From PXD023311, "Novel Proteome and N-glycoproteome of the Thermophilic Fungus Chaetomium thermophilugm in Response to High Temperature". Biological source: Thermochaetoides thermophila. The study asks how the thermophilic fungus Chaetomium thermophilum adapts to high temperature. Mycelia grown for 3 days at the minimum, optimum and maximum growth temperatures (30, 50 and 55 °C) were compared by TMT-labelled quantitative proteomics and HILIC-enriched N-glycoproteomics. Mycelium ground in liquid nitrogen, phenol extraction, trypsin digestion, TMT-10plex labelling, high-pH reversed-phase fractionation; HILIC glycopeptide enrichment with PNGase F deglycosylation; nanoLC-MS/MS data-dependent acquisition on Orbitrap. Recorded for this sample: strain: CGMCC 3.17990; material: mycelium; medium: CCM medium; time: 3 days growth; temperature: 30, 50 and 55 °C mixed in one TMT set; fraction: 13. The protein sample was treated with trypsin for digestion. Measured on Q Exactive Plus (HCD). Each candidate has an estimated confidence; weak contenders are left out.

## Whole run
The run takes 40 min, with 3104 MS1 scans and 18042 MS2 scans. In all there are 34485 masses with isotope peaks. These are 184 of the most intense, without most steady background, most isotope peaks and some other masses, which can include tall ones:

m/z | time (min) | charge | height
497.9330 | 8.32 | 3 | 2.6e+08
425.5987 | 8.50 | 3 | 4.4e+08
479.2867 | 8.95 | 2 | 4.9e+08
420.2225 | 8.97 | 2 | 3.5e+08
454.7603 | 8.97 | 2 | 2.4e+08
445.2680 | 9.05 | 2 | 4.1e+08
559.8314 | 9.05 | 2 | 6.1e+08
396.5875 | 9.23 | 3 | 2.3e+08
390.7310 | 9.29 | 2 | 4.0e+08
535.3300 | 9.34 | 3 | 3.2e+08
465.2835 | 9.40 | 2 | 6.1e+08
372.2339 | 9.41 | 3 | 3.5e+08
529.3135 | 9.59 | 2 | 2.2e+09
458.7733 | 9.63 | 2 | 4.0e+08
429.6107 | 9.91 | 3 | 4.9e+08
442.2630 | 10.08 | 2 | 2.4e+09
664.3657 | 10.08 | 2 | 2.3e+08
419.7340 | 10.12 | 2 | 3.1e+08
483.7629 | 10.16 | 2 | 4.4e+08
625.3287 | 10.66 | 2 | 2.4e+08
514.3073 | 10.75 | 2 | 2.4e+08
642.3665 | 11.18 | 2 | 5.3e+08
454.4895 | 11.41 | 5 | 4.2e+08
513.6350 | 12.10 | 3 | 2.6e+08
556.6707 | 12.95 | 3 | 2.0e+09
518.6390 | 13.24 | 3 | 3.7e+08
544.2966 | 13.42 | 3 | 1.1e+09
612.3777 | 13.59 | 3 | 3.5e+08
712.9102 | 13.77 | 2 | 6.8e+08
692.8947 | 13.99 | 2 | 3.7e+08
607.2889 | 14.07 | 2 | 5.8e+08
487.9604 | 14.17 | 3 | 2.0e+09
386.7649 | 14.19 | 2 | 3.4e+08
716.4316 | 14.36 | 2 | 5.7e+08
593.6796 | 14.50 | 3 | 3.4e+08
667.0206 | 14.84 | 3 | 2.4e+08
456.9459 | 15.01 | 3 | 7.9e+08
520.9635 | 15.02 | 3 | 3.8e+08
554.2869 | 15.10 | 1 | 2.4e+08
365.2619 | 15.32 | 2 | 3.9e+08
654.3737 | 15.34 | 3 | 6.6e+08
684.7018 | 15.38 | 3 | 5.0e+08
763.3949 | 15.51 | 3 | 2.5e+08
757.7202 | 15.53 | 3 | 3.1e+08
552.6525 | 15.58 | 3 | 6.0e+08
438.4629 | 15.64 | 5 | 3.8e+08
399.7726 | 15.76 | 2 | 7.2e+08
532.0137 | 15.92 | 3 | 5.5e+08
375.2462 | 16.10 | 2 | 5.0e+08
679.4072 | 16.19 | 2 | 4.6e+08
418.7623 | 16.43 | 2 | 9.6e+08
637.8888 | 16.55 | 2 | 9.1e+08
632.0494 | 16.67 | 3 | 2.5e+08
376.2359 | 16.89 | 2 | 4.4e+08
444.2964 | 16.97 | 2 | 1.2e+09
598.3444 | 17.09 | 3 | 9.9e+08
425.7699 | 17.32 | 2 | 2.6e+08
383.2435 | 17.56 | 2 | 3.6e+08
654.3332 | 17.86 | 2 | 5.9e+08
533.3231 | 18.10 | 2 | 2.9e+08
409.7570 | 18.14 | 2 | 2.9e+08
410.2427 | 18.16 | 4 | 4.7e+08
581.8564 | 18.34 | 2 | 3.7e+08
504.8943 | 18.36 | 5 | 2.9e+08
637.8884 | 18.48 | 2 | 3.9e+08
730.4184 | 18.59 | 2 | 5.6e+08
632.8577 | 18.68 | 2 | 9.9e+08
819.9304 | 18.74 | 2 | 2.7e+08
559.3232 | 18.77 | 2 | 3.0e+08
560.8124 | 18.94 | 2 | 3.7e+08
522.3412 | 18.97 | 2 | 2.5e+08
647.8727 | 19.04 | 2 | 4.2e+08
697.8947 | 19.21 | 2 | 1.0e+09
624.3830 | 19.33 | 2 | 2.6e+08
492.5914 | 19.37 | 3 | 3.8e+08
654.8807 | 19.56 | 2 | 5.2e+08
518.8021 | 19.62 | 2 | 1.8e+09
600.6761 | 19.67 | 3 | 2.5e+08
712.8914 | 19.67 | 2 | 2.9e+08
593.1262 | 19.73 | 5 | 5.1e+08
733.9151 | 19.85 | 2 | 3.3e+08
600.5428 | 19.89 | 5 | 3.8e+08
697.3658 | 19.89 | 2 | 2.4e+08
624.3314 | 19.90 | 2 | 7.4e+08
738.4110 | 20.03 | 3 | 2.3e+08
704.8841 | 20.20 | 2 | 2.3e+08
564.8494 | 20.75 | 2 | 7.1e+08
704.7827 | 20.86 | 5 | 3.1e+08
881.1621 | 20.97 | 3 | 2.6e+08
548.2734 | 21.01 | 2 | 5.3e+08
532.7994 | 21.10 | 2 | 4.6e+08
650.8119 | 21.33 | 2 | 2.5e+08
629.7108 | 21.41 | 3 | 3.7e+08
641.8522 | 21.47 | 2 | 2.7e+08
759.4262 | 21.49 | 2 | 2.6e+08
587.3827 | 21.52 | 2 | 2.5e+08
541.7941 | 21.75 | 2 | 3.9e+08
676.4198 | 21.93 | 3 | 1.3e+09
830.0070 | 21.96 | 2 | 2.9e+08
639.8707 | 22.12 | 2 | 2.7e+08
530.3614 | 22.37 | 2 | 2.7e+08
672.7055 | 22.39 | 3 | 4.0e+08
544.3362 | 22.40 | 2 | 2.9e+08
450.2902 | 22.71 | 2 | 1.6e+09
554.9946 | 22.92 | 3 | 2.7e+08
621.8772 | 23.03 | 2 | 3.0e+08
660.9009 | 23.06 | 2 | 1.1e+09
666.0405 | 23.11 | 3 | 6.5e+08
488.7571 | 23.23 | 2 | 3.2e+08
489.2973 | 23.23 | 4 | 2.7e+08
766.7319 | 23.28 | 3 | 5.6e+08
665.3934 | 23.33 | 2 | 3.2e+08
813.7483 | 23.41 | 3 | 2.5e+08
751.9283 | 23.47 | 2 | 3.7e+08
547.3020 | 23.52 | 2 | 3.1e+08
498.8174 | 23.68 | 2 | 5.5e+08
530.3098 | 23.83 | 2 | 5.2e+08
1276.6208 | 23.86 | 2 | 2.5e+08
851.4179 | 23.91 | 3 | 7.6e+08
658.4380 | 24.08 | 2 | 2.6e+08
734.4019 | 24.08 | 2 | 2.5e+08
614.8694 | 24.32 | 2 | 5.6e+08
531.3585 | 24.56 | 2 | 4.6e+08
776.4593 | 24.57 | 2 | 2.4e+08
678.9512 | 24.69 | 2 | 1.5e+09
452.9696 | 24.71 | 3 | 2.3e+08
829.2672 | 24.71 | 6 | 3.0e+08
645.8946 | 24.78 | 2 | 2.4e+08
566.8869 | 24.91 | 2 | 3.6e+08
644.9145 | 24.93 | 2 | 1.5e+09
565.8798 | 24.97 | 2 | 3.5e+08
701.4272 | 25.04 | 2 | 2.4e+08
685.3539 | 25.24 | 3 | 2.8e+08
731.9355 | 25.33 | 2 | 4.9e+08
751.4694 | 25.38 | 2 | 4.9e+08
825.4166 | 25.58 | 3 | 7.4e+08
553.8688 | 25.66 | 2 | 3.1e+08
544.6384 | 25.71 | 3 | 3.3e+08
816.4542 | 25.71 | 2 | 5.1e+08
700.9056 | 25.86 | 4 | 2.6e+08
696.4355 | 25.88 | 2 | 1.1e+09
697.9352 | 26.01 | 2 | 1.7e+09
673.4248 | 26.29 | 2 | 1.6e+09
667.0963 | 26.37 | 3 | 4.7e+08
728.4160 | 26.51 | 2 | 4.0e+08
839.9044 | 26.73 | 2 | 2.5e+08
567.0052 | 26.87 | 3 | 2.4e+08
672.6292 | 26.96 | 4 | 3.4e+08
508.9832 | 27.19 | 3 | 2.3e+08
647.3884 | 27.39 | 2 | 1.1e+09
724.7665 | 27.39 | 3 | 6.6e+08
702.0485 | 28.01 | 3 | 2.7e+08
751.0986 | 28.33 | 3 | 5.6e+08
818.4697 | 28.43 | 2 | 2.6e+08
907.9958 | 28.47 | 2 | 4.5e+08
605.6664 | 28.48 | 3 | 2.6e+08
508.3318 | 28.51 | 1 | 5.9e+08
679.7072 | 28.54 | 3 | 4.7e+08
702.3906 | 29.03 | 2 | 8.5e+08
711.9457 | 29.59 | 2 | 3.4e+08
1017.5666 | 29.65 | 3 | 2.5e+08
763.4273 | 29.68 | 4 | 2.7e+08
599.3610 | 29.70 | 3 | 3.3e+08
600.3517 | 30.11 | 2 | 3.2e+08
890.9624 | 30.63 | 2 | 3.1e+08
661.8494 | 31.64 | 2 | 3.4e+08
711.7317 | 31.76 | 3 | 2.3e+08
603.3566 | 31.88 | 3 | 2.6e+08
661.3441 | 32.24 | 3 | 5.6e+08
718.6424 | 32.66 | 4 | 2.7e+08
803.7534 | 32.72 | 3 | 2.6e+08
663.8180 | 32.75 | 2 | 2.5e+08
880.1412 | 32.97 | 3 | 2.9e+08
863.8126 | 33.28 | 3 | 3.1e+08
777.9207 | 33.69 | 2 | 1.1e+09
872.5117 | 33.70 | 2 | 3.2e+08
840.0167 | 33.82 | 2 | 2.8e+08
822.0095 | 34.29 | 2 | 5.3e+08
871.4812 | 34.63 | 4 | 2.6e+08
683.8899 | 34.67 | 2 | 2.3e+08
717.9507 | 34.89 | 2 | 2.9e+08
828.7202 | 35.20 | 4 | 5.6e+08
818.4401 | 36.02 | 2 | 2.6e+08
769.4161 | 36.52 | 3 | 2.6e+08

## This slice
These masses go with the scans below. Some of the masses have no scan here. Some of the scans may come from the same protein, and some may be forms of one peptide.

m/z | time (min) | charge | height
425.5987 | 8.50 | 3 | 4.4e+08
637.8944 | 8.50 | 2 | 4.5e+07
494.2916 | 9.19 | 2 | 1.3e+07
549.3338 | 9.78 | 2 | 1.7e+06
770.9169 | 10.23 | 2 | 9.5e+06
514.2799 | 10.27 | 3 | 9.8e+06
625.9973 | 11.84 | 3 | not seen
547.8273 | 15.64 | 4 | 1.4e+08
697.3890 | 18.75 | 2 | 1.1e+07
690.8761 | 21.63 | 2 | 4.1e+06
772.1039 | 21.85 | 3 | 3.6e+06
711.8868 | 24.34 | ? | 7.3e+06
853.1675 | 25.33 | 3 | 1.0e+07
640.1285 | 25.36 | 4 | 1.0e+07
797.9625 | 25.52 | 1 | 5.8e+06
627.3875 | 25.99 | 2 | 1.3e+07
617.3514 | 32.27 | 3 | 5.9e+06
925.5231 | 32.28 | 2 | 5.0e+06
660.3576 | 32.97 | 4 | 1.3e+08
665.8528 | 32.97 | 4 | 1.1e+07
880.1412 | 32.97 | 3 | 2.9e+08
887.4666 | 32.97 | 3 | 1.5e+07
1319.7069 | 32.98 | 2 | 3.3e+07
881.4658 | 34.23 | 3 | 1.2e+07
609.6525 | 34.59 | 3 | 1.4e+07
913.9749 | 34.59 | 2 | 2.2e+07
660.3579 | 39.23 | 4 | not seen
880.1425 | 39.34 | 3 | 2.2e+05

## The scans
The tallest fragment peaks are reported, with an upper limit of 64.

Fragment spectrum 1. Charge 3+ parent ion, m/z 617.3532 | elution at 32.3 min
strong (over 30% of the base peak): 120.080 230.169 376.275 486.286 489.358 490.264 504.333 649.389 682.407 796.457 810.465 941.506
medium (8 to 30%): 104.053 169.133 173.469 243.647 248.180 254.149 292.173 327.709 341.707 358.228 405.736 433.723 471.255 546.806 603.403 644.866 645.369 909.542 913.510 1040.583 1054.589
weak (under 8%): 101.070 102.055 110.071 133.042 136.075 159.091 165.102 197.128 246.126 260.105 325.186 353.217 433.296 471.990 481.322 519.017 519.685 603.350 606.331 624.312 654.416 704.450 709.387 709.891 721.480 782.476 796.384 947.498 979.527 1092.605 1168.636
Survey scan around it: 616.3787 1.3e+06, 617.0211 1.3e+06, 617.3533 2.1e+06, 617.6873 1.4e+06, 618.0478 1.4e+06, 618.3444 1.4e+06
Match: [TMT6plex]-QQPVQMLFC[Carbamidomethyl]LK[TMT6plex] - 99%
From: Chitin synthase (CTHT_0062640, G0SE66, Chaetomium thermophilum)
Assignments: 101.070 [Q immonium], 104.053 [M immonium], 120.080 [F immonium], 133.042 [C(cam) immonium], 169.133 [internal PV-CO], 197.128 [internal PV], 230.169 [intact tag], 260.105 [internal QM], 325.186 [internal QPV], 358.228 [b1+], 376.275 [y1+], 486.286 [b2+], 489.358 [y2+], 649.389 [y3+], 654.416 [a4+], 682.407 [b4+], 782.476 [a5+], 796.457 [y4+], 810.465 [b5+], 909.542 [y5+], 913.510 [a6+], 941.506 [b6+], 1040.583 [y6+], 1054.589 [b7+], 1168.636 [y7+]

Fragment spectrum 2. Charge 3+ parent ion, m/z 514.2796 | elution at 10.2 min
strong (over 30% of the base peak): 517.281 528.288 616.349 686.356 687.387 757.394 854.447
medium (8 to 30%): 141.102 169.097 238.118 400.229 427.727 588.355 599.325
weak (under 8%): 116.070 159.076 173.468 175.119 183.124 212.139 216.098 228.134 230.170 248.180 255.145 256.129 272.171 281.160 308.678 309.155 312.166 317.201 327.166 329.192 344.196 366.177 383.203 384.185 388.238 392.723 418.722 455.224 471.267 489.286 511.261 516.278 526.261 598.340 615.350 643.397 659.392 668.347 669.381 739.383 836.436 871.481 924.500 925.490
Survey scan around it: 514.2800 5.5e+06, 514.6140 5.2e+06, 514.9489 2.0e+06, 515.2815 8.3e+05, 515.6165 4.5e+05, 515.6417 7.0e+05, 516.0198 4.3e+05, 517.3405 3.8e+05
Match: [TMT6plex]-SAEVAPASAGAAGPR - 99%
From: Pyrimidine-specific carbamoyl phosphate synthase-aspartate carbamoyl transferase (CTHT_0032600, G0S583, Chaetomium thermophilum)
Assignments: 141.102 [internal AP-CO], 159.076 [internal AS], 169.097 [internal AP], 175.119 [y1+], 216.098 [internal SAG], 230.170 [intact tag], 238.118 [internal PAS-H2O], 255.145 [y2-NH3+], 256.129 [internal PAS], 272.171 [y2+], 312.166 [y3-NH3+], 317.201 [b1+], 327.166 [internal APAS], 329.192 [y3+], 383.203 [y4-NH3+], 384.185 [internal PASAG], 388.238 [b2+], 400.229 [y4+], 418.722 [y10-H2O++], 427.727 [y10++], 455.224 [internal PASAGA], 471.267 [y5+], 489.286 [a3+], 511.261 [y6-NH3+], 517.281 [b3+], 528.288 [y6+], 588.355 [a4+], 598.340 [b4-H2O+], 599.325 [y7+], 616.349 [b4+], 659.392 [a5+], 668.347 [y8-H2O+], 669.381 [b5-H2O+], 686.356 [y8+], 687.387 [b5+], 739.383 [y9-H2O+], 757.394 [y9+], 836.436 [y10-H2O+], 854.447 [y10+], 924.500 [b8-H2O+], 925.490 [y11+]

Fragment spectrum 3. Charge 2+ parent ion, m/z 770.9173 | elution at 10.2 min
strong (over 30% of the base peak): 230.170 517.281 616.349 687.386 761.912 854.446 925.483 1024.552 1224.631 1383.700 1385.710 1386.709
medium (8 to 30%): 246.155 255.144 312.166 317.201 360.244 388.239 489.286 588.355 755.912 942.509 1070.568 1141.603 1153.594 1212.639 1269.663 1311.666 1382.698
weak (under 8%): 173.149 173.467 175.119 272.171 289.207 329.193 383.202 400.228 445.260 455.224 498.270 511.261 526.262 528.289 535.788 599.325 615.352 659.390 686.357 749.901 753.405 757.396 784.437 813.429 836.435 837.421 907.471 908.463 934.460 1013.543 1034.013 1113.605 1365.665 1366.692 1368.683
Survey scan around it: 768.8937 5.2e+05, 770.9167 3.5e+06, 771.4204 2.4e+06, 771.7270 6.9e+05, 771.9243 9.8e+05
The same neutral mass as scan 2, at another charge and at about the same time. The peaks in common include scan 2's y3+, y4+, y6+, y7+, y8+, y9+, y10+ and y11+.
Match: [TMT6plex]-SAEVAPASAGAAGPR - 99%
From: Pyrimidine-specific carbamoyl phosphate synthase-aspartate carbamoyl transferase (CTHT_0032600, G0S583, Chaetomium thermophilum)
Assignments: 175.119 [y1+], 230.170 [intact tag], 255.144 [y2-NH3+], 272.171 [y2+], 289.207 [a1+], 312.166 [y3-NH3+], 317.201 [b1+], 329.193 [y3+], 360.244 [a2+], 383.202 [y4-NH3+], 388.239 [b2+], 400.228 [y4+], 455.224 [internal PASAGA], 489.286 [a3+], 511.261 [y6-NH3+], 517.281 [b3+], 528.289 [y6+], 588.355 [a4+], 599.325 [y7+], 616.349 [b4+], 659.390 [a5+], 686.357 [y8+], 687.386 [b5+], 757.396 [y9+], 761.912 [p-H2O++], 784.437 [b6+], 836.435 [y10-H2O+], 837.421 [y10-NH3+], 854.446 [y10+], 907.471 [y11-H2O+], 908.463 [y11-NH3+], 925.483 [y11+], 942.509 [b8+], 1013.543 [b9+], 1024.552 [y12+], 1070.568 [b10+], 1113.605 [a11+], 1141.603 [b11+], 1153.594 [y13+], 1212.639 [b12+], 1224.631 [y14+], 1269.663 [b13+]

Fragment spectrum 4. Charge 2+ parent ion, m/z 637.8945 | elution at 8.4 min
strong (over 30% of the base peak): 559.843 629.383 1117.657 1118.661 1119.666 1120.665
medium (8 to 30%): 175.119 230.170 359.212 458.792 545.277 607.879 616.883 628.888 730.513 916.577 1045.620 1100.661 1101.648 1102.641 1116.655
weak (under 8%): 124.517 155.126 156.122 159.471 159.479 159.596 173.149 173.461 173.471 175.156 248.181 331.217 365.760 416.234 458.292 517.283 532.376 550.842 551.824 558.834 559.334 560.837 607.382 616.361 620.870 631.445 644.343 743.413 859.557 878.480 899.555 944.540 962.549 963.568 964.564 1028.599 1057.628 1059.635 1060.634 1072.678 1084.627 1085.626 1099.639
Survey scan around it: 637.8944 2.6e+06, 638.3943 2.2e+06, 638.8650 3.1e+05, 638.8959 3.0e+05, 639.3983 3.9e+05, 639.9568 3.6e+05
Match: [TMT6plex]-EGEVVK[TMT6plex]R - 99%
From: ATP synthase subunit alpha (CTHT_0073120, G0SHR7, Chaetomium thermophilum)
Assignments: 175.119 [y1+], 230.170 [intact tag], 331.217 [a1+], 359.212 [b1+], 365.760 [y4++], 416.234 [b2+], 458.792 [y6++], 517.283 [a3+], 532.376 [y2+], 545.277 [b3+], 550.842 [b6++], 628.888 [p-H2O++], 629.383 [p-NH3++], 631.445 [y3+], 644.343 [b4+], 730.513 [y4+], 743.413 [b5+], 859.557 [y5+], 899.555 [y6-NH3+], 916.577 [y6+], 1072.678 [a6+], 1100.661 [b6+]

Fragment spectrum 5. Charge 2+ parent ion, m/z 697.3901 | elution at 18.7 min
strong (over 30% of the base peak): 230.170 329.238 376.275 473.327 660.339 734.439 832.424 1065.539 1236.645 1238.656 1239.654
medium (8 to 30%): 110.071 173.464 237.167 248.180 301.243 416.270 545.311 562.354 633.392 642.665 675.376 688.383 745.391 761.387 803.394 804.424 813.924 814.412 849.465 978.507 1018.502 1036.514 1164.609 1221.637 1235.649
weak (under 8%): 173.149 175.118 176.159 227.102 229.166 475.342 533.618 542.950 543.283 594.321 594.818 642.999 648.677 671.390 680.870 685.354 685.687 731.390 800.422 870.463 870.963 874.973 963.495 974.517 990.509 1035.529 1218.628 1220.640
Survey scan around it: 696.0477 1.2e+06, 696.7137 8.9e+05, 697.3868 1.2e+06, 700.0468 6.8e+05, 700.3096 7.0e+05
Match: [TMT6plex]-VSEDTAWK[TMT6plex] - 99%
From: 3-hydroxy-3-methylglutaryl coenzyme A reductase (CTHT_0055290, G0SBZ0, Chaetomium thermophilum)
Assignments: 230.170 [intact tag], 301.243 [a1+], 329.238 [b1+], 376.275 [y1+], 416.270 [b2+], 545.311 [b3+], 562.354 [y2+], 633.392 [y3+], 660.339 [b4+], 688.383 [p-H2O++], 734.439 [y4+], 761.387 [b5+], 804.424 [a6+], 814.412 [b6-H2O+], 832.424 [b6+], 849.465 [y5+], 978.507 [y6+], 990.509 [a7+], 1018.502 [b7+], 1065.539 [y7+]

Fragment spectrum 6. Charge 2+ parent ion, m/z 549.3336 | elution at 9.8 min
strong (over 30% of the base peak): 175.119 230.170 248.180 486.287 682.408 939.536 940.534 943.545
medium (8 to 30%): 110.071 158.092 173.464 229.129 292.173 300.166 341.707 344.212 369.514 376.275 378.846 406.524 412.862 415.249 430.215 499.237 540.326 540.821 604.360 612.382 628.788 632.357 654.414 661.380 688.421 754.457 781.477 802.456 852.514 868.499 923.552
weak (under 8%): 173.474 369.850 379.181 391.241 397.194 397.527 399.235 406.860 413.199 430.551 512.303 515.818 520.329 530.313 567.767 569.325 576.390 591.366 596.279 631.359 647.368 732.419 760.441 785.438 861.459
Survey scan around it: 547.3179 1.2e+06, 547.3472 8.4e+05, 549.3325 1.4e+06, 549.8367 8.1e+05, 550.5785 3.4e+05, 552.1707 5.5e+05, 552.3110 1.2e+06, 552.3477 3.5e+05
Match: [TMT6plex]-NAAPVVAAR - 99%
From: ATP synthase subunit alpha (CTHT_0073120, G0SHR7, Chaetomium thermophilum)
Assignments: 158.092 [y1-NH3+], 175.119 [y1+], 229.129 [y2-NH3+], 230.170 [intact tag], 300.166 [y3-NH3+], 344.212 [b1+], 399.235 [y4-NH3+], 415.249 [b2+], 486.287 [b3+], 540.326 [p-H2O++], 540.821 [p-NH3++], 612.382 [y6+], 654.414 [a5+], 682.408 [b5+], 754.457 [y8+], 781.477 [b6+], 852.514 [b7+], 923.552 [b8+]

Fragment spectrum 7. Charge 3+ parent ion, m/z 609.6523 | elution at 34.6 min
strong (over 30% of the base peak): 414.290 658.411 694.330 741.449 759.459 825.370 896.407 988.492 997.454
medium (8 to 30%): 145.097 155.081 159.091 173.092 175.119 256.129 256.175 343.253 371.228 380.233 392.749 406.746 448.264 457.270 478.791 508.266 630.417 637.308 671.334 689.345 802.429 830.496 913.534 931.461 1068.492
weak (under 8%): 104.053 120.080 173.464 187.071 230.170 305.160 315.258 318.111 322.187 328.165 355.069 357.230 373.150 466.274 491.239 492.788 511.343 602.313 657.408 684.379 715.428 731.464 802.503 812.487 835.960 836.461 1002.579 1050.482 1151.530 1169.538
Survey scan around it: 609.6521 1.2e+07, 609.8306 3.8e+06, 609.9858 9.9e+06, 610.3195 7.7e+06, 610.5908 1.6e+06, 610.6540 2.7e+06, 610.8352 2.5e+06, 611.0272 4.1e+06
Match: [TMT6plex]-IAPFTATAMGEWFR - 99%
From: ATP synthase subunit alpha (CTHT_0073120, G0SHR7, Chaetomium thermophilum)
Assignments: 104.053 [M immonium], 120.080 [F immonium], 145.097 [internal TA-CO], 155.081 [internal TA-H2O], 159.091 [W immonium], 173.092 [internal TA], 175.119 [y1+], 187.071 [internal GE], 230.170 [intact tag], 305.160 [y2-NH3+], 315.258 [a1+], 318.111 [internal MGE], 322.187 [y2+], 343.253 [b1+], 373.150 [internal GEW], 414.290 [b2+], 491.239 [y3-NH3+], 508.266 [y3+], 511.343 [b3+], 630.417 [a4+], 637.308 [y4+], 658.411 [b4+], 694.330 [y5+], 731.464 [a5+], 741.449 [b5-H2O+], 759.459 [b5+], 802.503 [a6+], 812.487 [b6-H2O+], 825.370 [y6+], 830.496 [b6+], 896.407 [y7+], 913.534 [b7-H2O+], 997.454 [y8+], 1002.579 [b8+], 1050.482 [y9-H2O+], 1068.492 [y9+], 1151.530 [y10-H2O+], 1169.538 [y10+]

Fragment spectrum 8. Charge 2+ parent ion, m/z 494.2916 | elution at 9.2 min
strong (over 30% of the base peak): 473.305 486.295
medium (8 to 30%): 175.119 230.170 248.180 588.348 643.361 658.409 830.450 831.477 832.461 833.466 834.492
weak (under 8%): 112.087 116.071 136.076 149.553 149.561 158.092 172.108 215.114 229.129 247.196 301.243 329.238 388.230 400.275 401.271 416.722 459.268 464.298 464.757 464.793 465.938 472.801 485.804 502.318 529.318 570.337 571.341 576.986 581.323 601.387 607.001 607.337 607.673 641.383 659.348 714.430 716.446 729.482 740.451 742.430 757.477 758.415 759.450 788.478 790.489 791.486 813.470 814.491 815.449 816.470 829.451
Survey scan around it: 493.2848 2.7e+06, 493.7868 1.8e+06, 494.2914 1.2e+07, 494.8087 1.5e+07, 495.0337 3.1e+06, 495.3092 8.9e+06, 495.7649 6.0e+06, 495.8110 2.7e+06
Match: [TMT6plex]-VAENVAR - 98%
From: 3-hydroxy-3-methylglutaryl coenzyme A reductase (CTHT_0055290, G0SBZ0, Chaetomium thermophilum)
Assignments: 112.087 [R-NH3 immonium], 158.092 [y1-NH3+], 175.119 [y1+], 229.129 [y2-NH3+], 230.170 [intact tag], 301.243 [a1+], 329.238 [b1+], 400.275 [b2+], 459.268 [y4+], 529.318 [b3+], 643.361 [b4+], 659.348 [y6+], 714.430 [a5+], 742.430 [b5+], 813.470 [b6+]

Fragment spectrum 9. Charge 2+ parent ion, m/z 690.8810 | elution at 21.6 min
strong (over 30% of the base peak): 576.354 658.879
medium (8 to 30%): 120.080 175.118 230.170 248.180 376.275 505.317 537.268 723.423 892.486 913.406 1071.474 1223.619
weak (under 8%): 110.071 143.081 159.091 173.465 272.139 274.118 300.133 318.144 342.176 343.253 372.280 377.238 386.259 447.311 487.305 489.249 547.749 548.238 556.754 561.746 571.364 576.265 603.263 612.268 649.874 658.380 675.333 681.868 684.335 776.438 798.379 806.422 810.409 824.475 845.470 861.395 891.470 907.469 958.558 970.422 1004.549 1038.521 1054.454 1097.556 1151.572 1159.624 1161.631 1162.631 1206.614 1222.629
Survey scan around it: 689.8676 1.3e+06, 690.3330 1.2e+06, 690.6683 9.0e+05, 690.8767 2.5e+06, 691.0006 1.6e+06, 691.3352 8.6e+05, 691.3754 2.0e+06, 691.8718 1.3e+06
Match: [TMT6plex]-M[Oxidation]IASNFLPSR - 40%
From: 3-hydroxy-3-methylglutaryl coenzyme A reductase (CTHT_0055290, G0SBZ0, Chaetomium thermophilum), if the peptide is right
Assignments: 120.080 [F immonium], 175.118 [y1+], 230.170 [intact tag], 342.176 [y3-NH3+], 658.879 [p-CH4SO++], 681.868 [p-H2O++], 845.470 [b6-CH4SO+], 891.470 [y8+], 958.558 [b7-CH4SO+], 1004.549 [y9+]

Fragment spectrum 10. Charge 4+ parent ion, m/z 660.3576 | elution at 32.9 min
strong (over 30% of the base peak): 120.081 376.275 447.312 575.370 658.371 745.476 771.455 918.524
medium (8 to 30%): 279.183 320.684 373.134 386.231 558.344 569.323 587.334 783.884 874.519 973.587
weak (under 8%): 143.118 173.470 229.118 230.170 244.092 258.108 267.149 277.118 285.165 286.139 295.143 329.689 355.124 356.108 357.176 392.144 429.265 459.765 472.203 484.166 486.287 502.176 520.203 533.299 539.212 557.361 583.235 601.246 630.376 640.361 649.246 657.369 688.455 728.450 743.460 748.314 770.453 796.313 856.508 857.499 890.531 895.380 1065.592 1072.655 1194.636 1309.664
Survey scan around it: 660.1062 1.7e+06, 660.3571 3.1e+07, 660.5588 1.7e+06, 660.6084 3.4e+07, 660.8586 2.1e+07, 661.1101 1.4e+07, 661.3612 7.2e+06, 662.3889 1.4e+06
Match: [TMT6plex]-GAAGTALFFEDQEVVEGLQAK[TMT6plex] - 99%
From: Putative nitroreductase family protein (CTHT_0068060, G0SGZ0, Chaetomium thermophilum)
Assignments: 120.081 [F immonium], 229.118 [internal EV], 230.170 [intact tag], 244.092 [internal DQ], 258.108 [internal QE], 267.149 [internal FF-CO], 277.118 [internal FE], 286.139 [internal VEG], 295.143 [internal FF], 355.124 [internal EDQ-H2O], 357.176 [internal QEV], 373.134 [internal EDQ], 376.275 [y1+], 392.144 [internal FED], 429.265 [b3+], 447.312 [y2+], 472.203 [internal DQEV], 486.287 [b4+], 502.176 [internal EDQE], 520.203 [internal FEDQ], 539.212 [internal FFED], 557.361 [y3-H2O+], 558.344 [y3-NH3+], 569.323 [b5-H2O+], 575.370 [y3+], 587.334 [b5+], 630.376 [a6+], 640.361 [b6-H2O+], 658.371 [b6+], 688.455 [y4+], 728.450 [y5-NH3+], 743.460 [a7+], 745.476 [y5+], 771.455 [b7+], 856.508 [y6-H2O+], 857.499 [y6-NH3+], 874.519 [y6+], 890.531 [a8+], 918.524 [b8+], 973.587 [y7+], 1065.592 [b9+], 1072.655 [y8+], 1194.636 [b10+], 1309.664 [b11+]

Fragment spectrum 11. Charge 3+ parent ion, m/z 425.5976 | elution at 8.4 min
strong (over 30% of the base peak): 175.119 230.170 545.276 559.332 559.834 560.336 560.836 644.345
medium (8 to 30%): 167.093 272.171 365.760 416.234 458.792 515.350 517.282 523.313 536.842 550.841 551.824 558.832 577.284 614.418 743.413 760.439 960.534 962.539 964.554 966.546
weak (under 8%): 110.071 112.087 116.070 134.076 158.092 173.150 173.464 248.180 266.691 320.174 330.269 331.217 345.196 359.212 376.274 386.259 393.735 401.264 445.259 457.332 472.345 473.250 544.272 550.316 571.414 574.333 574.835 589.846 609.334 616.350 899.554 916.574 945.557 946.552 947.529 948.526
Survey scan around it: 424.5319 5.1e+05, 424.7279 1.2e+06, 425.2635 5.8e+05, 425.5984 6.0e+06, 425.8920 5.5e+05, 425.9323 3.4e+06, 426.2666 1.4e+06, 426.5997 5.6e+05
Same neutral mass as scan 4, in a different charge state and at about the same time. Recurring here: scan 4's b3+, b4+, b5+, b6++, y1+, y4++, y6+ and y6++.
Match: [TMT6plex]-EGEVVK[TMT6plex]R - 99%
From: ATP synthase subunit alpha (CTHT_0073120, G0SHR7, Chaetomium thermophilum)
Assignments: 112.087 [R-NH3 immonium], 158.092 [y1-NH3+], 175.119 [y1+], 230.170 [intact tag], 266.691 [y2++], 331.217 [a1+], 359.212 [b1+], 365.760 [y4++], 416.234 [b2+], 458.792 [y6++], 515.350 [y2-NH3+], 517.282 [a3+], 545.276 [b3+], 550.841 [b6++], 614.418 [y3-NH3+], 616.350 [a4+], 644.345 [b4+], 743.413 [b5+], 899.554 [y6-NH3+], 916.574 [y6+]

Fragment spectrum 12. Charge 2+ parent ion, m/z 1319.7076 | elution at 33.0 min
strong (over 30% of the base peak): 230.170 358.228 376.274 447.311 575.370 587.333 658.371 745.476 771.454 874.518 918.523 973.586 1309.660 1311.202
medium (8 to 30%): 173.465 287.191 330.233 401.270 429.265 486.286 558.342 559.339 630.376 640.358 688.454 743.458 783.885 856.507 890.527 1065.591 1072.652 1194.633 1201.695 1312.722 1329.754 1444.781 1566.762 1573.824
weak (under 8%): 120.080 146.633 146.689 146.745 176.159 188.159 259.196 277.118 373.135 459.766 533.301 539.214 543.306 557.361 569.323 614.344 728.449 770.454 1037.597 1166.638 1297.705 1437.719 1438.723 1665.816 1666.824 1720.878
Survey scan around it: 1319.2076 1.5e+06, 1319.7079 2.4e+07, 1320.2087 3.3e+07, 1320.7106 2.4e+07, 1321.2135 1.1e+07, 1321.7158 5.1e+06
Same neutral mass as scan 10, at another charge and at about the same time. The peaks in common include scan 10's y1+, y2+, y3+, y4+, y5+, y6+, y7+ and y8+.
Match: [TMT6plex]-GAAGTALFFEDQEVVEGLQAK[TMT6plex] - 99%
From: Putative nitroreductase family protein (CTHT_0068060, G0SGZ0, Chaetomium thermophilum)
Assignments: 120.080 [F immonium], 230.170 [intact tag], 259.196 [a1+], 277.118 [internal FE], 287.191 [b1+], 330.233 [a2+], 358.228 [b2+], 373.135 [internal EDQ], 376.274 [y1+], 401.270 [a3+], 429.265 [b3+], 447.311 [y2+], 486.286 [b4+], 539.214 [internal FFED], 557.361 [y3-H2O+], 558.342 [y3-NH3+], 559.339 [a5+], 569.323 [b5-H2O+], 575.370 [y3+], 587.333 [b5+], 630.376 [a6+], 640.358 [b6-H2O+], 658.371 [b6+], 688.454 [y4+], 728.449 [y5-NH3+], 743.458 [a7+], 745.476 [y5+], 771.454 [b7+], 856.507 [y6-H2O+], 874.518 [y6+], 890.527 [a8+], 918.523 [b8+], 973.586 [y7+], 1037.597 [a9+], 1065.591 [b9+], 1072.652 [y8+], 1166.638 [a10+], 1194.633 [b10+], 1201.695 [y9+], 1309.660 [b11+], 1311.202 [p-NH3++], 1312.722 [y10-NH3+], 1329.754 [y10+], 1437.719 [b12+], 1438.723 [b12+ isotope], 1444.781 [y11+], 1566.762 [b13+], 1573.824 [y12+], 1665.816 [b14+], 1666.824 [b14+ isotope], 1720.878 [y13+]

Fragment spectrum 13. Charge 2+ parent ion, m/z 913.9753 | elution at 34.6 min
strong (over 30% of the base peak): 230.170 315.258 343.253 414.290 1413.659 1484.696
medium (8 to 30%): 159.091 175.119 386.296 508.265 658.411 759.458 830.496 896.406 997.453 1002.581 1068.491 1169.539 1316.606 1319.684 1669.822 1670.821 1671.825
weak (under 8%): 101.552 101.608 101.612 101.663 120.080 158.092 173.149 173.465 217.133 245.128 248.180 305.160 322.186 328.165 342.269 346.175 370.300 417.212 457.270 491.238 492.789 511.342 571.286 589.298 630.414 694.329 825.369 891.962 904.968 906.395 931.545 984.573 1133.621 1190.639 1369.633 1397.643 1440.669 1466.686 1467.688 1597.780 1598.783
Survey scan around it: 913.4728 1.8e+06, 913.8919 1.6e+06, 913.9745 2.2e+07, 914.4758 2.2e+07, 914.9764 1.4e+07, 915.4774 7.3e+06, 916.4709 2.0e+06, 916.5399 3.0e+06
The same neutral mass as scan 7, in a different charge state and at about the same time. Shared peaks include that scan's y2+, y3+, y5+, y6+, y7+, y8+, y9+ and y10+.
Match: [TMT6plex]-IAPFTATAMGEWFR - 99%
From: ATP synthase subunit alpha (CTHT_0073120, G0SHR7, Chaetomium thermophilum)
Assignments: 120.080 [F immonium], 158.092 [y1-NH3+], 159.091 [W immonium], 175.119 [y1+], 217.133 [internal PF-CO], 230.170 [intact tag], 245.128 [internal PF], 305.160 [y2-NH3+], 315.258 [a1+], 322.186 [y2+], 328.165 [internal PFT-H2O], 343.253 [b1+], 346.175 [internal PFT], 386.296 [a2+], 414.290 [b2+], 417.212 [internal APFT], 491.238 [y3-NH3+], 508.265 [y3+], 511.342 [b3+], 589.298 [internal PFTATA], 630.414 [a4+], 658.411 [b4+], 694.329 [y5+], 759.458 [b5+], 825.369 [y6+], 830.496 [b6+], 896.406 [y7+], 904.968 [p-H2O++], 931.545 [b7+], 984.573 [b8-H2O+], 997.453 [y8+], 1002.581 [b8+], 1068.491 [y9+], 1133.621 [b9+], 1169.539 [y10+], 1190.639 [b10+], 1316.606 [y11+], 1319.684 [b11+], 1413.659 [y12+], 1466.686 [y13-H2O+], 1467.688 [y13-H2O+ isotope], 1484.696 [y13+]

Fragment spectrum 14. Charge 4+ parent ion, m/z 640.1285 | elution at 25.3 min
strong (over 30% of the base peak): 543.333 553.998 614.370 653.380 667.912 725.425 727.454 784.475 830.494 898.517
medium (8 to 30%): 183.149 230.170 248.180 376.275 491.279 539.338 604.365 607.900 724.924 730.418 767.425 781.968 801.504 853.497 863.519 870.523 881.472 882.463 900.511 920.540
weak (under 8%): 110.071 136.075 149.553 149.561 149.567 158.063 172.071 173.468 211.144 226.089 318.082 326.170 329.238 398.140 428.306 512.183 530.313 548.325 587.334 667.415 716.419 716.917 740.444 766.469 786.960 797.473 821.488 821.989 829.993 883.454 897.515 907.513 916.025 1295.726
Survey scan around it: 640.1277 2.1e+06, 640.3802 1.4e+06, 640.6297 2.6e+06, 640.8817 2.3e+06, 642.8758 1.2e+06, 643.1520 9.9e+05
Match: [TMT6plex]-VVDALGNPIDGK[TMT6plex]GPINYK[TMT6plex] - 99%
From: ATP synthase subunit alpha (CTHT_0073120, G0SHR7, Chaetomium thermophilum)
Assignments: 136.075 [Y immonium], 172.071 [internal GN], 183.149 [internal PI-CO], 211.144 [internal PI], 230.170 [intact tag], 326.170 [internal PID], 329.238 [b1+], 376.275 [y1+], 428.306 [b2+], 530.313 [internal DGK[TMT6plex]], 539.338 [y2+], 543.333 [b3+], 553.998 [y11+++], 587.334 [internal DGK[TMT6plex]G], 614.370 [b4+], 653.380 [y3+], 667.912 [y8++], 716.419 [y9-H2O++], 716.917 [y9-NH3++], 725.425 [y9++], 727.454 [b5+], 740.444 [internal PIDGK[TMT6plex]], 766.469 [y4+], 781.968 [y10++], 784.475 [b6+], 797.473 [internal PIDGK[TMT6plex]G], 821.488 [y11-H2O++], 821.989 [y11-H2O++ isotope], 830.494 [y11++], 863.519 [y5+], 870.523 [a7+], 898.517 [b7+], 907.513 [y13-NH3++], 916.025 [y13++], 920.540 [y6+]

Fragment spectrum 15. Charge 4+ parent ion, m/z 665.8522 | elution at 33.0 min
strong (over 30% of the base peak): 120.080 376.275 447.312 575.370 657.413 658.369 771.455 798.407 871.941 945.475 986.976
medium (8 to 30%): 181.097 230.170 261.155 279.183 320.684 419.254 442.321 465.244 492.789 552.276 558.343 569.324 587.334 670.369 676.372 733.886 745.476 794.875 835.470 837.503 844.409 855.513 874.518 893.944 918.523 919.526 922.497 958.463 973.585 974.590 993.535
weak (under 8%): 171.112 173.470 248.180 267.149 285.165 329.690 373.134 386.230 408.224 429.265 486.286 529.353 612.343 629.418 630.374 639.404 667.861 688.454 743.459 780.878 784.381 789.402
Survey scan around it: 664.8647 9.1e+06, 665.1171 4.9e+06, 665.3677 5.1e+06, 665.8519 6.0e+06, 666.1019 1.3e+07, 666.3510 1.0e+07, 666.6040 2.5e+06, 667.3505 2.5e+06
Compared with scan 10, this peptide measures about 21.98 Da heavier. The peaks in common include that scan's b8+, y1+, y2+, y3+, y4+, y5+, y6+ and y7+.
Match: [TMT6plex]-GAAGTALFFEDQEVVEGLQAK[TMT6plex], carrying a sodium ion in place of a proton (+21.982 Da) at an undetermined site - 90%
From: Putative nitroreductase family protein (CTHT_0068060, G0SGZ0, Chaetomium thermophilum)
Assignments: 120.080 [F immonium], 171.112 [internal GL], 230.170 [intact tag], 373.134 [internal EDQ], 376.275 [y1+], 429.265 [b3+], 447.312 [y2+], 486.286 [b4+], 558.343 [y3-NH3+], 569.324 [b5-H2O+], 575.370 [y3+], 587.334 [b5+], 612.343 [y9++], 630.374 [a6+], 658.369 [b6+], 667.861 [y10-NH3++], 676.372 [y10++], 688.454 [y4+], 733.886 [y11++], 743.459 [a7+], 745.476 [y5+], 771.455 [b7+], 789.402 [y12-H2O++], 798.407 [y12++], 871.941 [y13++], 874.518 [y6+], 918.523 [b8+], 919.526 [b8+ isotope], 945.475 [y14++], 973.585 [y7+]

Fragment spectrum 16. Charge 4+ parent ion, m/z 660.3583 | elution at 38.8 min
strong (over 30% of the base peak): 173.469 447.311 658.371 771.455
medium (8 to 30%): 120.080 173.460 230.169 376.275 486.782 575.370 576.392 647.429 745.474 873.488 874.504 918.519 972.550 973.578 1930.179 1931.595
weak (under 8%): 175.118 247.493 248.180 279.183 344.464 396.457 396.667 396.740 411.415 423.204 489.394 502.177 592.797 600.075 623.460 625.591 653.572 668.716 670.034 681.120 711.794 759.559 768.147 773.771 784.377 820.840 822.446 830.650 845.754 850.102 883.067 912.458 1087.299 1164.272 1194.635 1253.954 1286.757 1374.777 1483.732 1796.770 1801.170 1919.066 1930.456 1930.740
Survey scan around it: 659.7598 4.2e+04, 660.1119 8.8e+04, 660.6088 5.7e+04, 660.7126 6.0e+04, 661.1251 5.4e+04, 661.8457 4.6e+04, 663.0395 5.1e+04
The same precursor as scan 10, but 6 min later. The peaks in common include scan 10's b7+, b8+, b10+, y1+, y2+, y3+, y5+ and y7+.
Match: [TMT6plex]-GAAGTALFFEDQEVVEGLQAK[TMT6plex] - 99%
From: Putative nitroreductase family protein (CTHT_0068060, G0SGZ0, Chaetomium thermophilum)
Assignments: 120.080 [F immonium], 230.169 [intact tag], 376.275 [y1+], 447.311 [y2+], 502.177 [internal EDQE], 575.370 [y3+], 658.371 [b6+], 745.474 [y5+], 771.455 [b7+], 918.519 [b8+], 973.578 [y7+], 1194.635 [b10+]

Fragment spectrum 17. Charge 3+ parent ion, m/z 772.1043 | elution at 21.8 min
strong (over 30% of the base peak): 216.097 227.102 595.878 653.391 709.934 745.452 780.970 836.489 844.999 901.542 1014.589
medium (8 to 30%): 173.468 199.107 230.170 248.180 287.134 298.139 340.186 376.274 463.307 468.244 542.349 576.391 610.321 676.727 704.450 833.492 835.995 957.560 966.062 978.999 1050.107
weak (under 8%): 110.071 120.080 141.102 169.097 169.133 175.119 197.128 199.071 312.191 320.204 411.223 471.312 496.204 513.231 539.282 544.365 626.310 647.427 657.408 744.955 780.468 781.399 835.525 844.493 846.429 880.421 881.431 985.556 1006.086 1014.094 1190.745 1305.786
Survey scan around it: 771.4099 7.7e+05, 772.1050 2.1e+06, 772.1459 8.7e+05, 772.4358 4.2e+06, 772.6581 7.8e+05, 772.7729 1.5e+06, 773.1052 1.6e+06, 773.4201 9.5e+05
Match: TNAPEIQAAIDK[TMT6plex]EGAISK[TMT6plex] - 99%
From: ATP synthase subunit alpha (CTHT_0073120, G0SHR7, Chaetomium thermophilum)
Assignments: 141.102 [internal AP-CO], 169.097 [internal AP], 199.071 [b2-NH3+], 199.107 [internal PE-CO], 216.097 [b2+], 227.102 [internal PE], 230.170 [intact tag], 287.134 [b3+], 298.139 [internal APE], 340.186 [internal PEI], 376.274 [y1+], 411.223 [internal APEI], 463.307 [y2+], 468.244 [internal PEIQ], 496.204 [b5-NH3+], 513.231 [b5+], 539.282 [internal PEIQA], 576.391 [y3+], 595.878 [y7++], 610.321 [internal PEIQAA], 626.310 [b6+], 647.427 [y4+], 653.391 [y8++], 657.408 [internal AIDK[TMT6plex]], 676.727 [y15+++], 704.450 [y5+], 709.934 [y9++], 745.452 [y10++], 780.970 [y11++], 833.492 [y6+], 835.995 [y12-H2O++], 836.489 [y12-NH3++], 844.999 [y12++], 901.542 [y13++], 966.062 [y14++], 1014.589 [y15++], 1050.107 [y16++], 1190.745 [y7+], 1305.786 [y8+]

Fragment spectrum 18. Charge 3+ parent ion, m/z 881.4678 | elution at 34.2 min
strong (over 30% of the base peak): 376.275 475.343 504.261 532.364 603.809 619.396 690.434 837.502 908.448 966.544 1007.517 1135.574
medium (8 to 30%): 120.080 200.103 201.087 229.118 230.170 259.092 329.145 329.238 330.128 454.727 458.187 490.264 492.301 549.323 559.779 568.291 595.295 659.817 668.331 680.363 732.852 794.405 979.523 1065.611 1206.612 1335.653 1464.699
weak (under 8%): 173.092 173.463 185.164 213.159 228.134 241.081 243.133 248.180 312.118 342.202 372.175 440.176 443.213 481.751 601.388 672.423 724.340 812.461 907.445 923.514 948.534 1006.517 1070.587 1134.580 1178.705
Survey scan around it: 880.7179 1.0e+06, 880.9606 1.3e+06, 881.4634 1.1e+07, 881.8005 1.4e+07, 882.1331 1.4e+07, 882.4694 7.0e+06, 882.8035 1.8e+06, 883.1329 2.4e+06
Match: [TMT6plex]-VYGMNNVQAEELVEFASGVK[TMT6plex] - 99%
From: ATP synthase subunit alpha (CTHT_0073120, G0SHR7, Chaetomium thermophilum)
Assignments: 120.080 [F immonium], 173.092 [internal AE-CO], 185.164 [internal LV-CO], 200.103 [internal QA], 201.087 [internal AE], 213.159 [internal LV], 228.134 [internal VQ], 229.118 [internal VE], 230.170 [intact tag], 241.081 [internal EE-H2O], 243.133 [internal EL], 259.092 [internal EE], 312.118 [internal AEE-H2O], 329.145 [internal QAE], 329.238 [b1+], 330.128 [internal AEE], 342.202 [internal ELV], 372.175 [internal EEL], 376.275 [y1+], 443.213 [internal AEEL], 458.187 [internal QAEE], 475.343 [y2+], 492.301 [b2+], 532.364 [y3+], 549.323 [b3+], 601.388 [y4-H2O+], 619.396 [y4+], 672.423 [y5-H2O+], 680.363 [b4+], 690.434 [y5+], 794.405 [b5+], 837.502 [y6+], 908.448 [b6+], 948.534 [y7-H2O+], 966.544 [y7+], 979.523 [a7+], 1007.517 [b7+], 1065.611 [y8+], 1135.574 [b8+], 1178.705 [y9+], 1206.612 [b9+], 1335.653 [b10+], 1464.699 [b11+]

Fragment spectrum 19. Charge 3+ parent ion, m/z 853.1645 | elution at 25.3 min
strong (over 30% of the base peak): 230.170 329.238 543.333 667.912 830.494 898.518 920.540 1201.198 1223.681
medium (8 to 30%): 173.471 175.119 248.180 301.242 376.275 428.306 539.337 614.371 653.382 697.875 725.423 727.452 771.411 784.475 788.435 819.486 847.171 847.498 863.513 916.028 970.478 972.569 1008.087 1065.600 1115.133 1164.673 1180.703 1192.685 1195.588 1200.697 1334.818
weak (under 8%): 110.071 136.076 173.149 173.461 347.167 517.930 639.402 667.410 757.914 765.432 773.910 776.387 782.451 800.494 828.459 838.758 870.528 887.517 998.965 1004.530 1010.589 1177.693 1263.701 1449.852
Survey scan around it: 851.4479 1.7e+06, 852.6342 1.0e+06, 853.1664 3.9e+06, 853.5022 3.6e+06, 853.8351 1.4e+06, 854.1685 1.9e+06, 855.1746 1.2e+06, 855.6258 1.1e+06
Same neutral mass as scan 14, at another charge and at about the same time. Shared peaks include scan 14's y2+, y3+, y5+, y6+, y8++, y9++, y11++ and y13++.
Match: [TMT6plex]-VVDALGNPIDGK[TMT6plex]GPINYK[TMT6plex] - 99%
From: ATP synthase subunit alpha (CTHT_0073120, G0SHR7, Chaetomium thermophilum)
Assignments: 136.076 [Y immonium], 230.170 [intact tag], 301.242 [a1+], 329.238 [b1+], 376.275 [y1+], 428.306 [b2+], 539.337 [y2+], 543.333 [b3+], 614.371 [b4+], 639.402 [y7++], 653.382 [y3+], 667.912 [y8++], 725.423 [y9++], 727.452 [b5+], 784.475 [b6+], 819.486 [b12++], 830.494 [y11++], 847.171 [p-H2O+++], 847.498 [p-NH3+++], 863.513 [y5+], 870.528 [a7+], 887.517 [y12++], 898.518 [b7+], 916.028 [y13++], 920.540 [y6+], 972.569 [y14++], 1008.087 [y15++], 1065.600 [y16++], 1115.133 [y17++], 1223.681 [b10+], 1334.818 [y8+], 1449.852 [y9+]

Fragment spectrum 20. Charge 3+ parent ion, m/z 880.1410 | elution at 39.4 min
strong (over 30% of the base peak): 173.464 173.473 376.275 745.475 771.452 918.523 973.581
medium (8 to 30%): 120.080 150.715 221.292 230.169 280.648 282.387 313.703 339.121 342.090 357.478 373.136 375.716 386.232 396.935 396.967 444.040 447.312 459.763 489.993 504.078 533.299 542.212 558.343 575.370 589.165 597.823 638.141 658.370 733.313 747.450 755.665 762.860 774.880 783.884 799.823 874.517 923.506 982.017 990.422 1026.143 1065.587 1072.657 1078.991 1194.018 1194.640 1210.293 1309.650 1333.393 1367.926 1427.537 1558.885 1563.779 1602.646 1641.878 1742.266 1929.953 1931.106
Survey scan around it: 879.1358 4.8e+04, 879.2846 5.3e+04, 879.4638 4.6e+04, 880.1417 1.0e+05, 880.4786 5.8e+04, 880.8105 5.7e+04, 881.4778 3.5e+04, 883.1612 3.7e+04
Same neutral mass as scan 10, in a different charge state, but 6 min later. Shared peaks include scan 10's b11+, y1+, y2+, y3+, y5+, y6+, y7+ and y8+.
Match: [TMT6plex]-GAAGTALFFEDQEVVEGLQAK[TMT6plex] - 99%
From: Putative nitroreductase family protein (CTHT_0068060, G0SGZ0, Chaetomium thermophilum)
Assignments: 120.080 [F immonium], 230.169 [intact tag], 373.136 [internal EDQ], 376.275 [y1+], 447.312 [y2+], 558.343 [y3-NH3+], 575.370 [y3+], 658.370 [b6+], 745.475 [y5+], 771.452 [b7+], 874.517 [y6+], 918.523 [b8+], 973.581 [y7+], 982.017 [y15-H2O++], 1065.587 [b9+], 1072.657 [y8+], 1194.640 [b10+], 1309.650 [b11+]

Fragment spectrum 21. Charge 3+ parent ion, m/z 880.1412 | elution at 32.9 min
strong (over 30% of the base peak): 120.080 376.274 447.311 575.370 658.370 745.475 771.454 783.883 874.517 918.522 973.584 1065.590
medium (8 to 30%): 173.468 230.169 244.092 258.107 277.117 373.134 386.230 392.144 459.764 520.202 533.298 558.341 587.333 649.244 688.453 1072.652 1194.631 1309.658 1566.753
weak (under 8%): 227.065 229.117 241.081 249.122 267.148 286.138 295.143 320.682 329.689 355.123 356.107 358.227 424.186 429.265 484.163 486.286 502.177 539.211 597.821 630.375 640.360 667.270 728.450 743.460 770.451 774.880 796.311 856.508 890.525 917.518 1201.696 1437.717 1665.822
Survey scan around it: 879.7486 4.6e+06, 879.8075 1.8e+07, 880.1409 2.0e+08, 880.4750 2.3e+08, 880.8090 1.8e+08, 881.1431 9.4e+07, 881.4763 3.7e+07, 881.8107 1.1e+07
The same neutral mass as scan 10, in a different charge state and at about the same time. Shared peaks include that scan's y1+, y2+, y3+, y4+, y5+, y6+, y7+ and y8+.
Match: [TMT6plex]-GAAGTALFFEDQEVVEGLQAK[TMT6plex] - 99%
From: Putative nitroreductase family protein (CTHT_0068060, G0SGZ0, Chaetomium thermophilum)
Assignments: 120.080 [F immonium], 229.117 [internal EV], 230.169 [intact tag], 244.092 [internal DQ], 249.122 [internal FE-CO], 258.107 [internal QE], 267.148 [internal FF-CO], 277.117 [internal FE], 286.138 [internal VEG], 295.143 [internal FF], 355.123 [internal EDQ-H2O], 358.227 [b2+], 373.134 [internal EDQ], 376.274 [y1+], 392.144 [internal FED], 424.186 [internal FFE], 429.265 [b3+], 447.311 [y2+], 486.286 [b4+], 502.177 [internal EDQE], 520.202 [internal FEDQ], 539.211 [internal FFED], 558.341 [y3-NH3+], 575.370 [y3+], 587.333 [b5+], 630.375 [a6+], 640.360 [b6-H2O+], 658.370 [b6+], 688.453 [y4+], 728.450 [y5-NH3+], 743.460 [a7+], 745.475 [y5+], 771.454 [b7+], 856.508 [y6-H2O+], 874.517 [y6+], 890.525 [a8+], 918.522 [b8+], 973.584 [y7+], 1065.590 [b9+], 1072.652 [y8+], 1194.631 [b10+], 1201.696 [y9+], 1309.658 [b11+], 1437.717 [b12+], 1566.753 [b13+], 1665.822 [b14+]

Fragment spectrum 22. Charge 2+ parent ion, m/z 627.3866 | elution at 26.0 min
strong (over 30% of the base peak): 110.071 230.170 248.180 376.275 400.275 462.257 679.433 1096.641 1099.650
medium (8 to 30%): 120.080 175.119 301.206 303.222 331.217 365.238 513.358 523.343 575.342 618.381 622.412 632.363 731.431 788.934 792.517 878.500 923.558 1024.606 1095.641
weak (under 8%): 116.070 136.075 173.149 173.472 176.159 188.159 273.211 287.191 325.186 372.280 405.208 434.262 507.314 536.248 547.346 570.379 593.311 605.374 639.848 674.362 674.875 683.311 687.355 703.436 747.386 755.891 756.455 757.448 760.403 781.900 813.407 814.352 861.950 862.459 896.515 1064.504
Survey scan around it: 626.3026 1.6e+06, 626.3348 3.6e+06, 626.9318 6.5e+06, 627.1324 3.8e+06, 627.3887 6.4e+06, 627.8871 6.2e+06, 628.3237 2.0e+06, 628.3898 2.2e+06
Match: [TMT6plex]-TMIGVFK[TMT6plex] - 99%
From: Chitin synthase (CTHT_0062640, G0SE66, Chaetomium thermophilum)
Assignments: 120.080 [F immonium], 230.170 [intact tag], 303.222 [a1+], 331.217 [b1+], 376.275 [y1+], 434.262 [a2+], 462.257 [b2+], 523.343 [y2+], 547.346 [a3+], 575.342 [b3+], 618.381 [p-H2O++], 622.412 [y3+], 632.363 [b4+], 679.433 [y4+], 703.436 [a5+], 731.431 [b5+], 792.517 [y5+], 878.500 [b6+], 923.558 [y6+]

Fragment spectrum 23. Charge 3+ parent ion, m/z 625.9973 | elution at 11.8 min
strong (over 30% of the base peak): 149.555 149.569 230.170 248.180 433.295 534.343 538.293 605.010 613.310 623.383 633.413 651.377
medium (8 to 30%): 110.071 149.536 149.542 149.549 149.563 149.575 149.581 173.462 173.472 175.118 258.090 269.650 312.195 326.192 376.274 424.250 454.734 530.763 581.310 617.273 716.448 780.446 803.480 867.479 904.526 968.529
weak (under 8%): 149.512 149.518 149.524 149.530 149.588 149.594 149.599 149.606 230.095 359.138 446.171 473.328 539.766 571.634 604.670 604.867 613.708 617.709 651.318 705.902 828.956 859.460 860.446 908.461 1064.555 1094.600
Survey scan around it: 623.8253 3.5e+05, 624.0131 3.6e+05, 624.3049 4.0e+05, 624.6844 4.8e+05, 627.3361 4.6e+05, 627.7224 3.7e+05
Match: [TMT6plex]-GHNIPC[Carbamidomethyl]TSM[Oxidation]VTGK[TMT6plex] - 99%
From: Pyrimidine-specific carbamoyl phosphate synthase-aspartate carbamoyl transferase (CTHT_0032600, G0S583, Chaetomium thermophilum)
Assignments: 110.071 [H immonium], 230.095 [internal PC[Carbamidomethyl]-CO], 230.170 [intact tag], 258.090 [internal PC[Carbamidomethyl]], 269.650 [b3++], 326.192 [b4++], 359.138 [internal PC[Carbamidomethyl]T], 376.274 [y1+], 424.250 [b2+], 433.295 [y2+], 446.171 [internal PC[Carbamidomethyl]TS], 454.734 [b6++], 534.343 [y3+], 538.293 [b3+], 539.766 [b8-H2O++], 581.310 [y9-CH4SO++], 613.310 [y9++], 623.383 [a4+], 633.413 [y4+], 651.377 [b4+], 716.448 [y5-CH4SO+], 780.446 [y5+], 803.480 [y6-CH4SO+], 867.479 [y6+], 904.526 [y7-CH4SO+], 908.461 [b6+], 968.529 [y7+], 1064.555 [y8-CH4SO+]

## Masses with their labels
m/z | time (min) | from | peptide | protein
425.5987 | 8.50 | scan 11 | [TMT6plex]-EGEVVK[TMT6plex]R | ATP synthase subunit alpha (G0SHR7)
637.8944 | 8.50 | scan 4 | [TMT6plex]-EGEVVK[TMT6plex]R | ATP synthase subunit alpha (G0SHR7)
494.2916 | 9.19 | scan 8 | [TMT6plex]-VAENVAR | 3-hydroxy-3-methylglutaryl coenzyme A reductase (G0SBZ0)
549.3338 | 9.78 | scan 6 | [TMT6plex]-NAAPVVAAR | ATP synthase subunit alpha (G0SHR7)
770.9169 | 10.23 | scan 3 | [TMT6plex]-SAEVAPASAGAAGPR | Pyrimidine-specific carbamoyl phosphate synthase-aspartate carbamoyl transferase (G0S583)
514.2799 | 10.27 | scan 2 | [TMT6plex]-SAEVAPASAGAAGPR | Pyrimidine-specific carbamoyl phosphate synthase-aspartate carbamoyl transferase (G0S583)
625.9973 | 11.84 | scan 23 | [TMT6plex]-GHNIPC[Carbamidomethyl]TSM[Oxidation]VTGK[TMT6plex] | Pyrimidine-specific carbamoyl phosphate synthase-aspartate carbamoyl transferase (G0S583)
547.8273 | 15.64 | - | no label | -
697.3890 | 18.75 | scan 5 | [TMT6plex]-VSEDTAWK[TMT6plex] | 3-hydroxy-3-methylglutaryl coenzyme A reductase (G0SBZ0)
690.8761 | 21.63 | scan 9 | [TMT6plex]-M[Oxidation]IASNFLPSR (only a guess) | 3-hydroxy-3-methylglutaryl coenzyme A reductase (G0SBZ0), if the peptide is right
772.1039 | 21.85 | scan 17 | TNAPEIQAAIDK[TMT6plex]EGAISK[TMT6plex] | ATP synthase subunit alpha (G0SHR7)
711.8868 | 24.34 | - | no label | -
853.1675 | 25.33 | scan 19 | [TMT6plex]-VVDALGNPIDGK[TMT6plex]GPINYK[TMT6plex] | ATP synthase subunit alpha (G0SHR7)
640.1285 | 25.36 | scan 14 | [TMT6plex]-VVDALGNPIDGK[TMT6plex]GPINYK[TMT6plex] | ATP synthase subunit alpha (G0SHR7)
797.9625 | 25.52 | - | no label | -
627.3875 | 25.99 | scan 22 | [TMT6plex]-TMIGVFK[TMT6plex] | Chitin synthase (G0SE66)
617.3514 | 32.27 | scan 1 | [TMT6plex]-QQPVQMLFC[Carbamidomethyl]LK[TMT6plex] | Chitin synthase (G0SE66)
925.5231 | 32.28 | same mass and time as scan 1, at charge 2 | [TMT6plex]-QQPVQMLFC[Carbamidomethyl]LK[TMT6plex] | Chitin synthase (G0SE66)
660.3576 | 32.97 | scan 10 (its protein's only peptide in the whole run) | [TMT6plex]-GAAGTALFFEDQEVVEGLQAK[TMT6plex] | Putative nitroreductase family protein (G0SGZ0) (rests on one peptide)
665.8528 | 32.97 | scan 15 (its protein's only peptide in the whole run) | [TMT6plex]-GAAGTALFFEDQEVVEGLQAK[TMT6plex] + a sodium ion in place of a proton (+21.982 Da) (site open) | Putative nitroreductase family protein (G0SGZ0) (rests on one peptide)
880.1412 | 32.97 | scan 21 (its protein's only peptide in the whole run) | [TMT6plex]-GAAGTALFFEDQEVVEGLQAK[TMT6plex] | Putative nitroreductase family protein (G0SGZ0) (rests on one peptide)
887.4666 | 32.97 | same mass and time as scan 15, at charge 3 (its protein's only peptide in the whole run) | [TMT6plex]-GAAGTALFFEDQEVVEGLQAK[TMT6plex] + a sodium ion in place of a proton (+21.982 Da) (site open) | Putative nitroreductase family protein (G0SGZ0) (rests on one peptide)
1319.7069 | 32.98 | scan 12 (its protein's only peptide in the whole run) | [TMT6plex]-GAAGTALFFEDQEVVEGLQAK[TMT6plex] | Putative nitroreductase family protein (G0SGZ0) (rests on one peptide)
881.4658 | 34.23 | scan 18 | [TMT6plex]-VYGMNNVQAEELVEFASGVK[TMT6plex] | ATP synthase subunit alpha (G0SHR7)
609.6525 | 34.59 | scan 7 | [TMT6plex]-IAPFTATAMGEWFR | ATP synthase subunit alpha (G0SHR7)
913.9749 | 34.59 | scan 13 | [TMT6plex]-IAPFTATAMGEWFR | ATP synthase subunit alpha (G0SHR7)
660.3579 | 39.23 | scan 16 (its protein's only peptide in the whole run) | [TMT6plex]-GAAGTALFFEDQEVVEGLQAK[TMT6plex] | Putative nitroreductase family protein (G0SGZ0) (rests on one peptide)
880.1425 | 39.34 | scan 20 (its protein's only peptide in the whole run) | [TMT6plex]-GAAGTALFFEDQEVVEGLQAK[TMT6plex] | Putative nitroreductase family protein (G0SGZ0) (rests on one peptide)

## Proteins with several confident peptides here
- Scans 1 and 22: 2 peptides of Chitin synthase (CTHT_0062640, G0SE66, Chaetomium thermophilum). These scans cover residues 233-239 and 327-337 of its 890 residues.
- Scans 2, 3 and 23: 2 peptides of Pyrimidine-specific carbamoyl phosphate synthase-aspartate carbamoyl transferase (CTHT_0032600, G0S583, Chaetomium thermophilum). These scans cover residues 340-352 and 1905-1919 of its 2253 residues.
- Scans 4, 6, 7, 11, 13, 14, 17, 18 and 19: 6 peptides of ATP synthase subunit alpha (CTHT_0073120, G0SHR7, Chaetomium thermophilum). These scans cover residues 26-34, 82-101, 125-131, 148-165, 286-299 and 515-532 of its 552 residues.
- Scans 5 and 8: 2 peptides of 3-hydroxy-3-methylglutaryl coenzyme A reductase (CTHT_0055290, G0SBZ0, Chaetomium thermophilum). These scans cover residues 92-99 and 447-453 of its 1175 residues. Scan 9 may belong here too.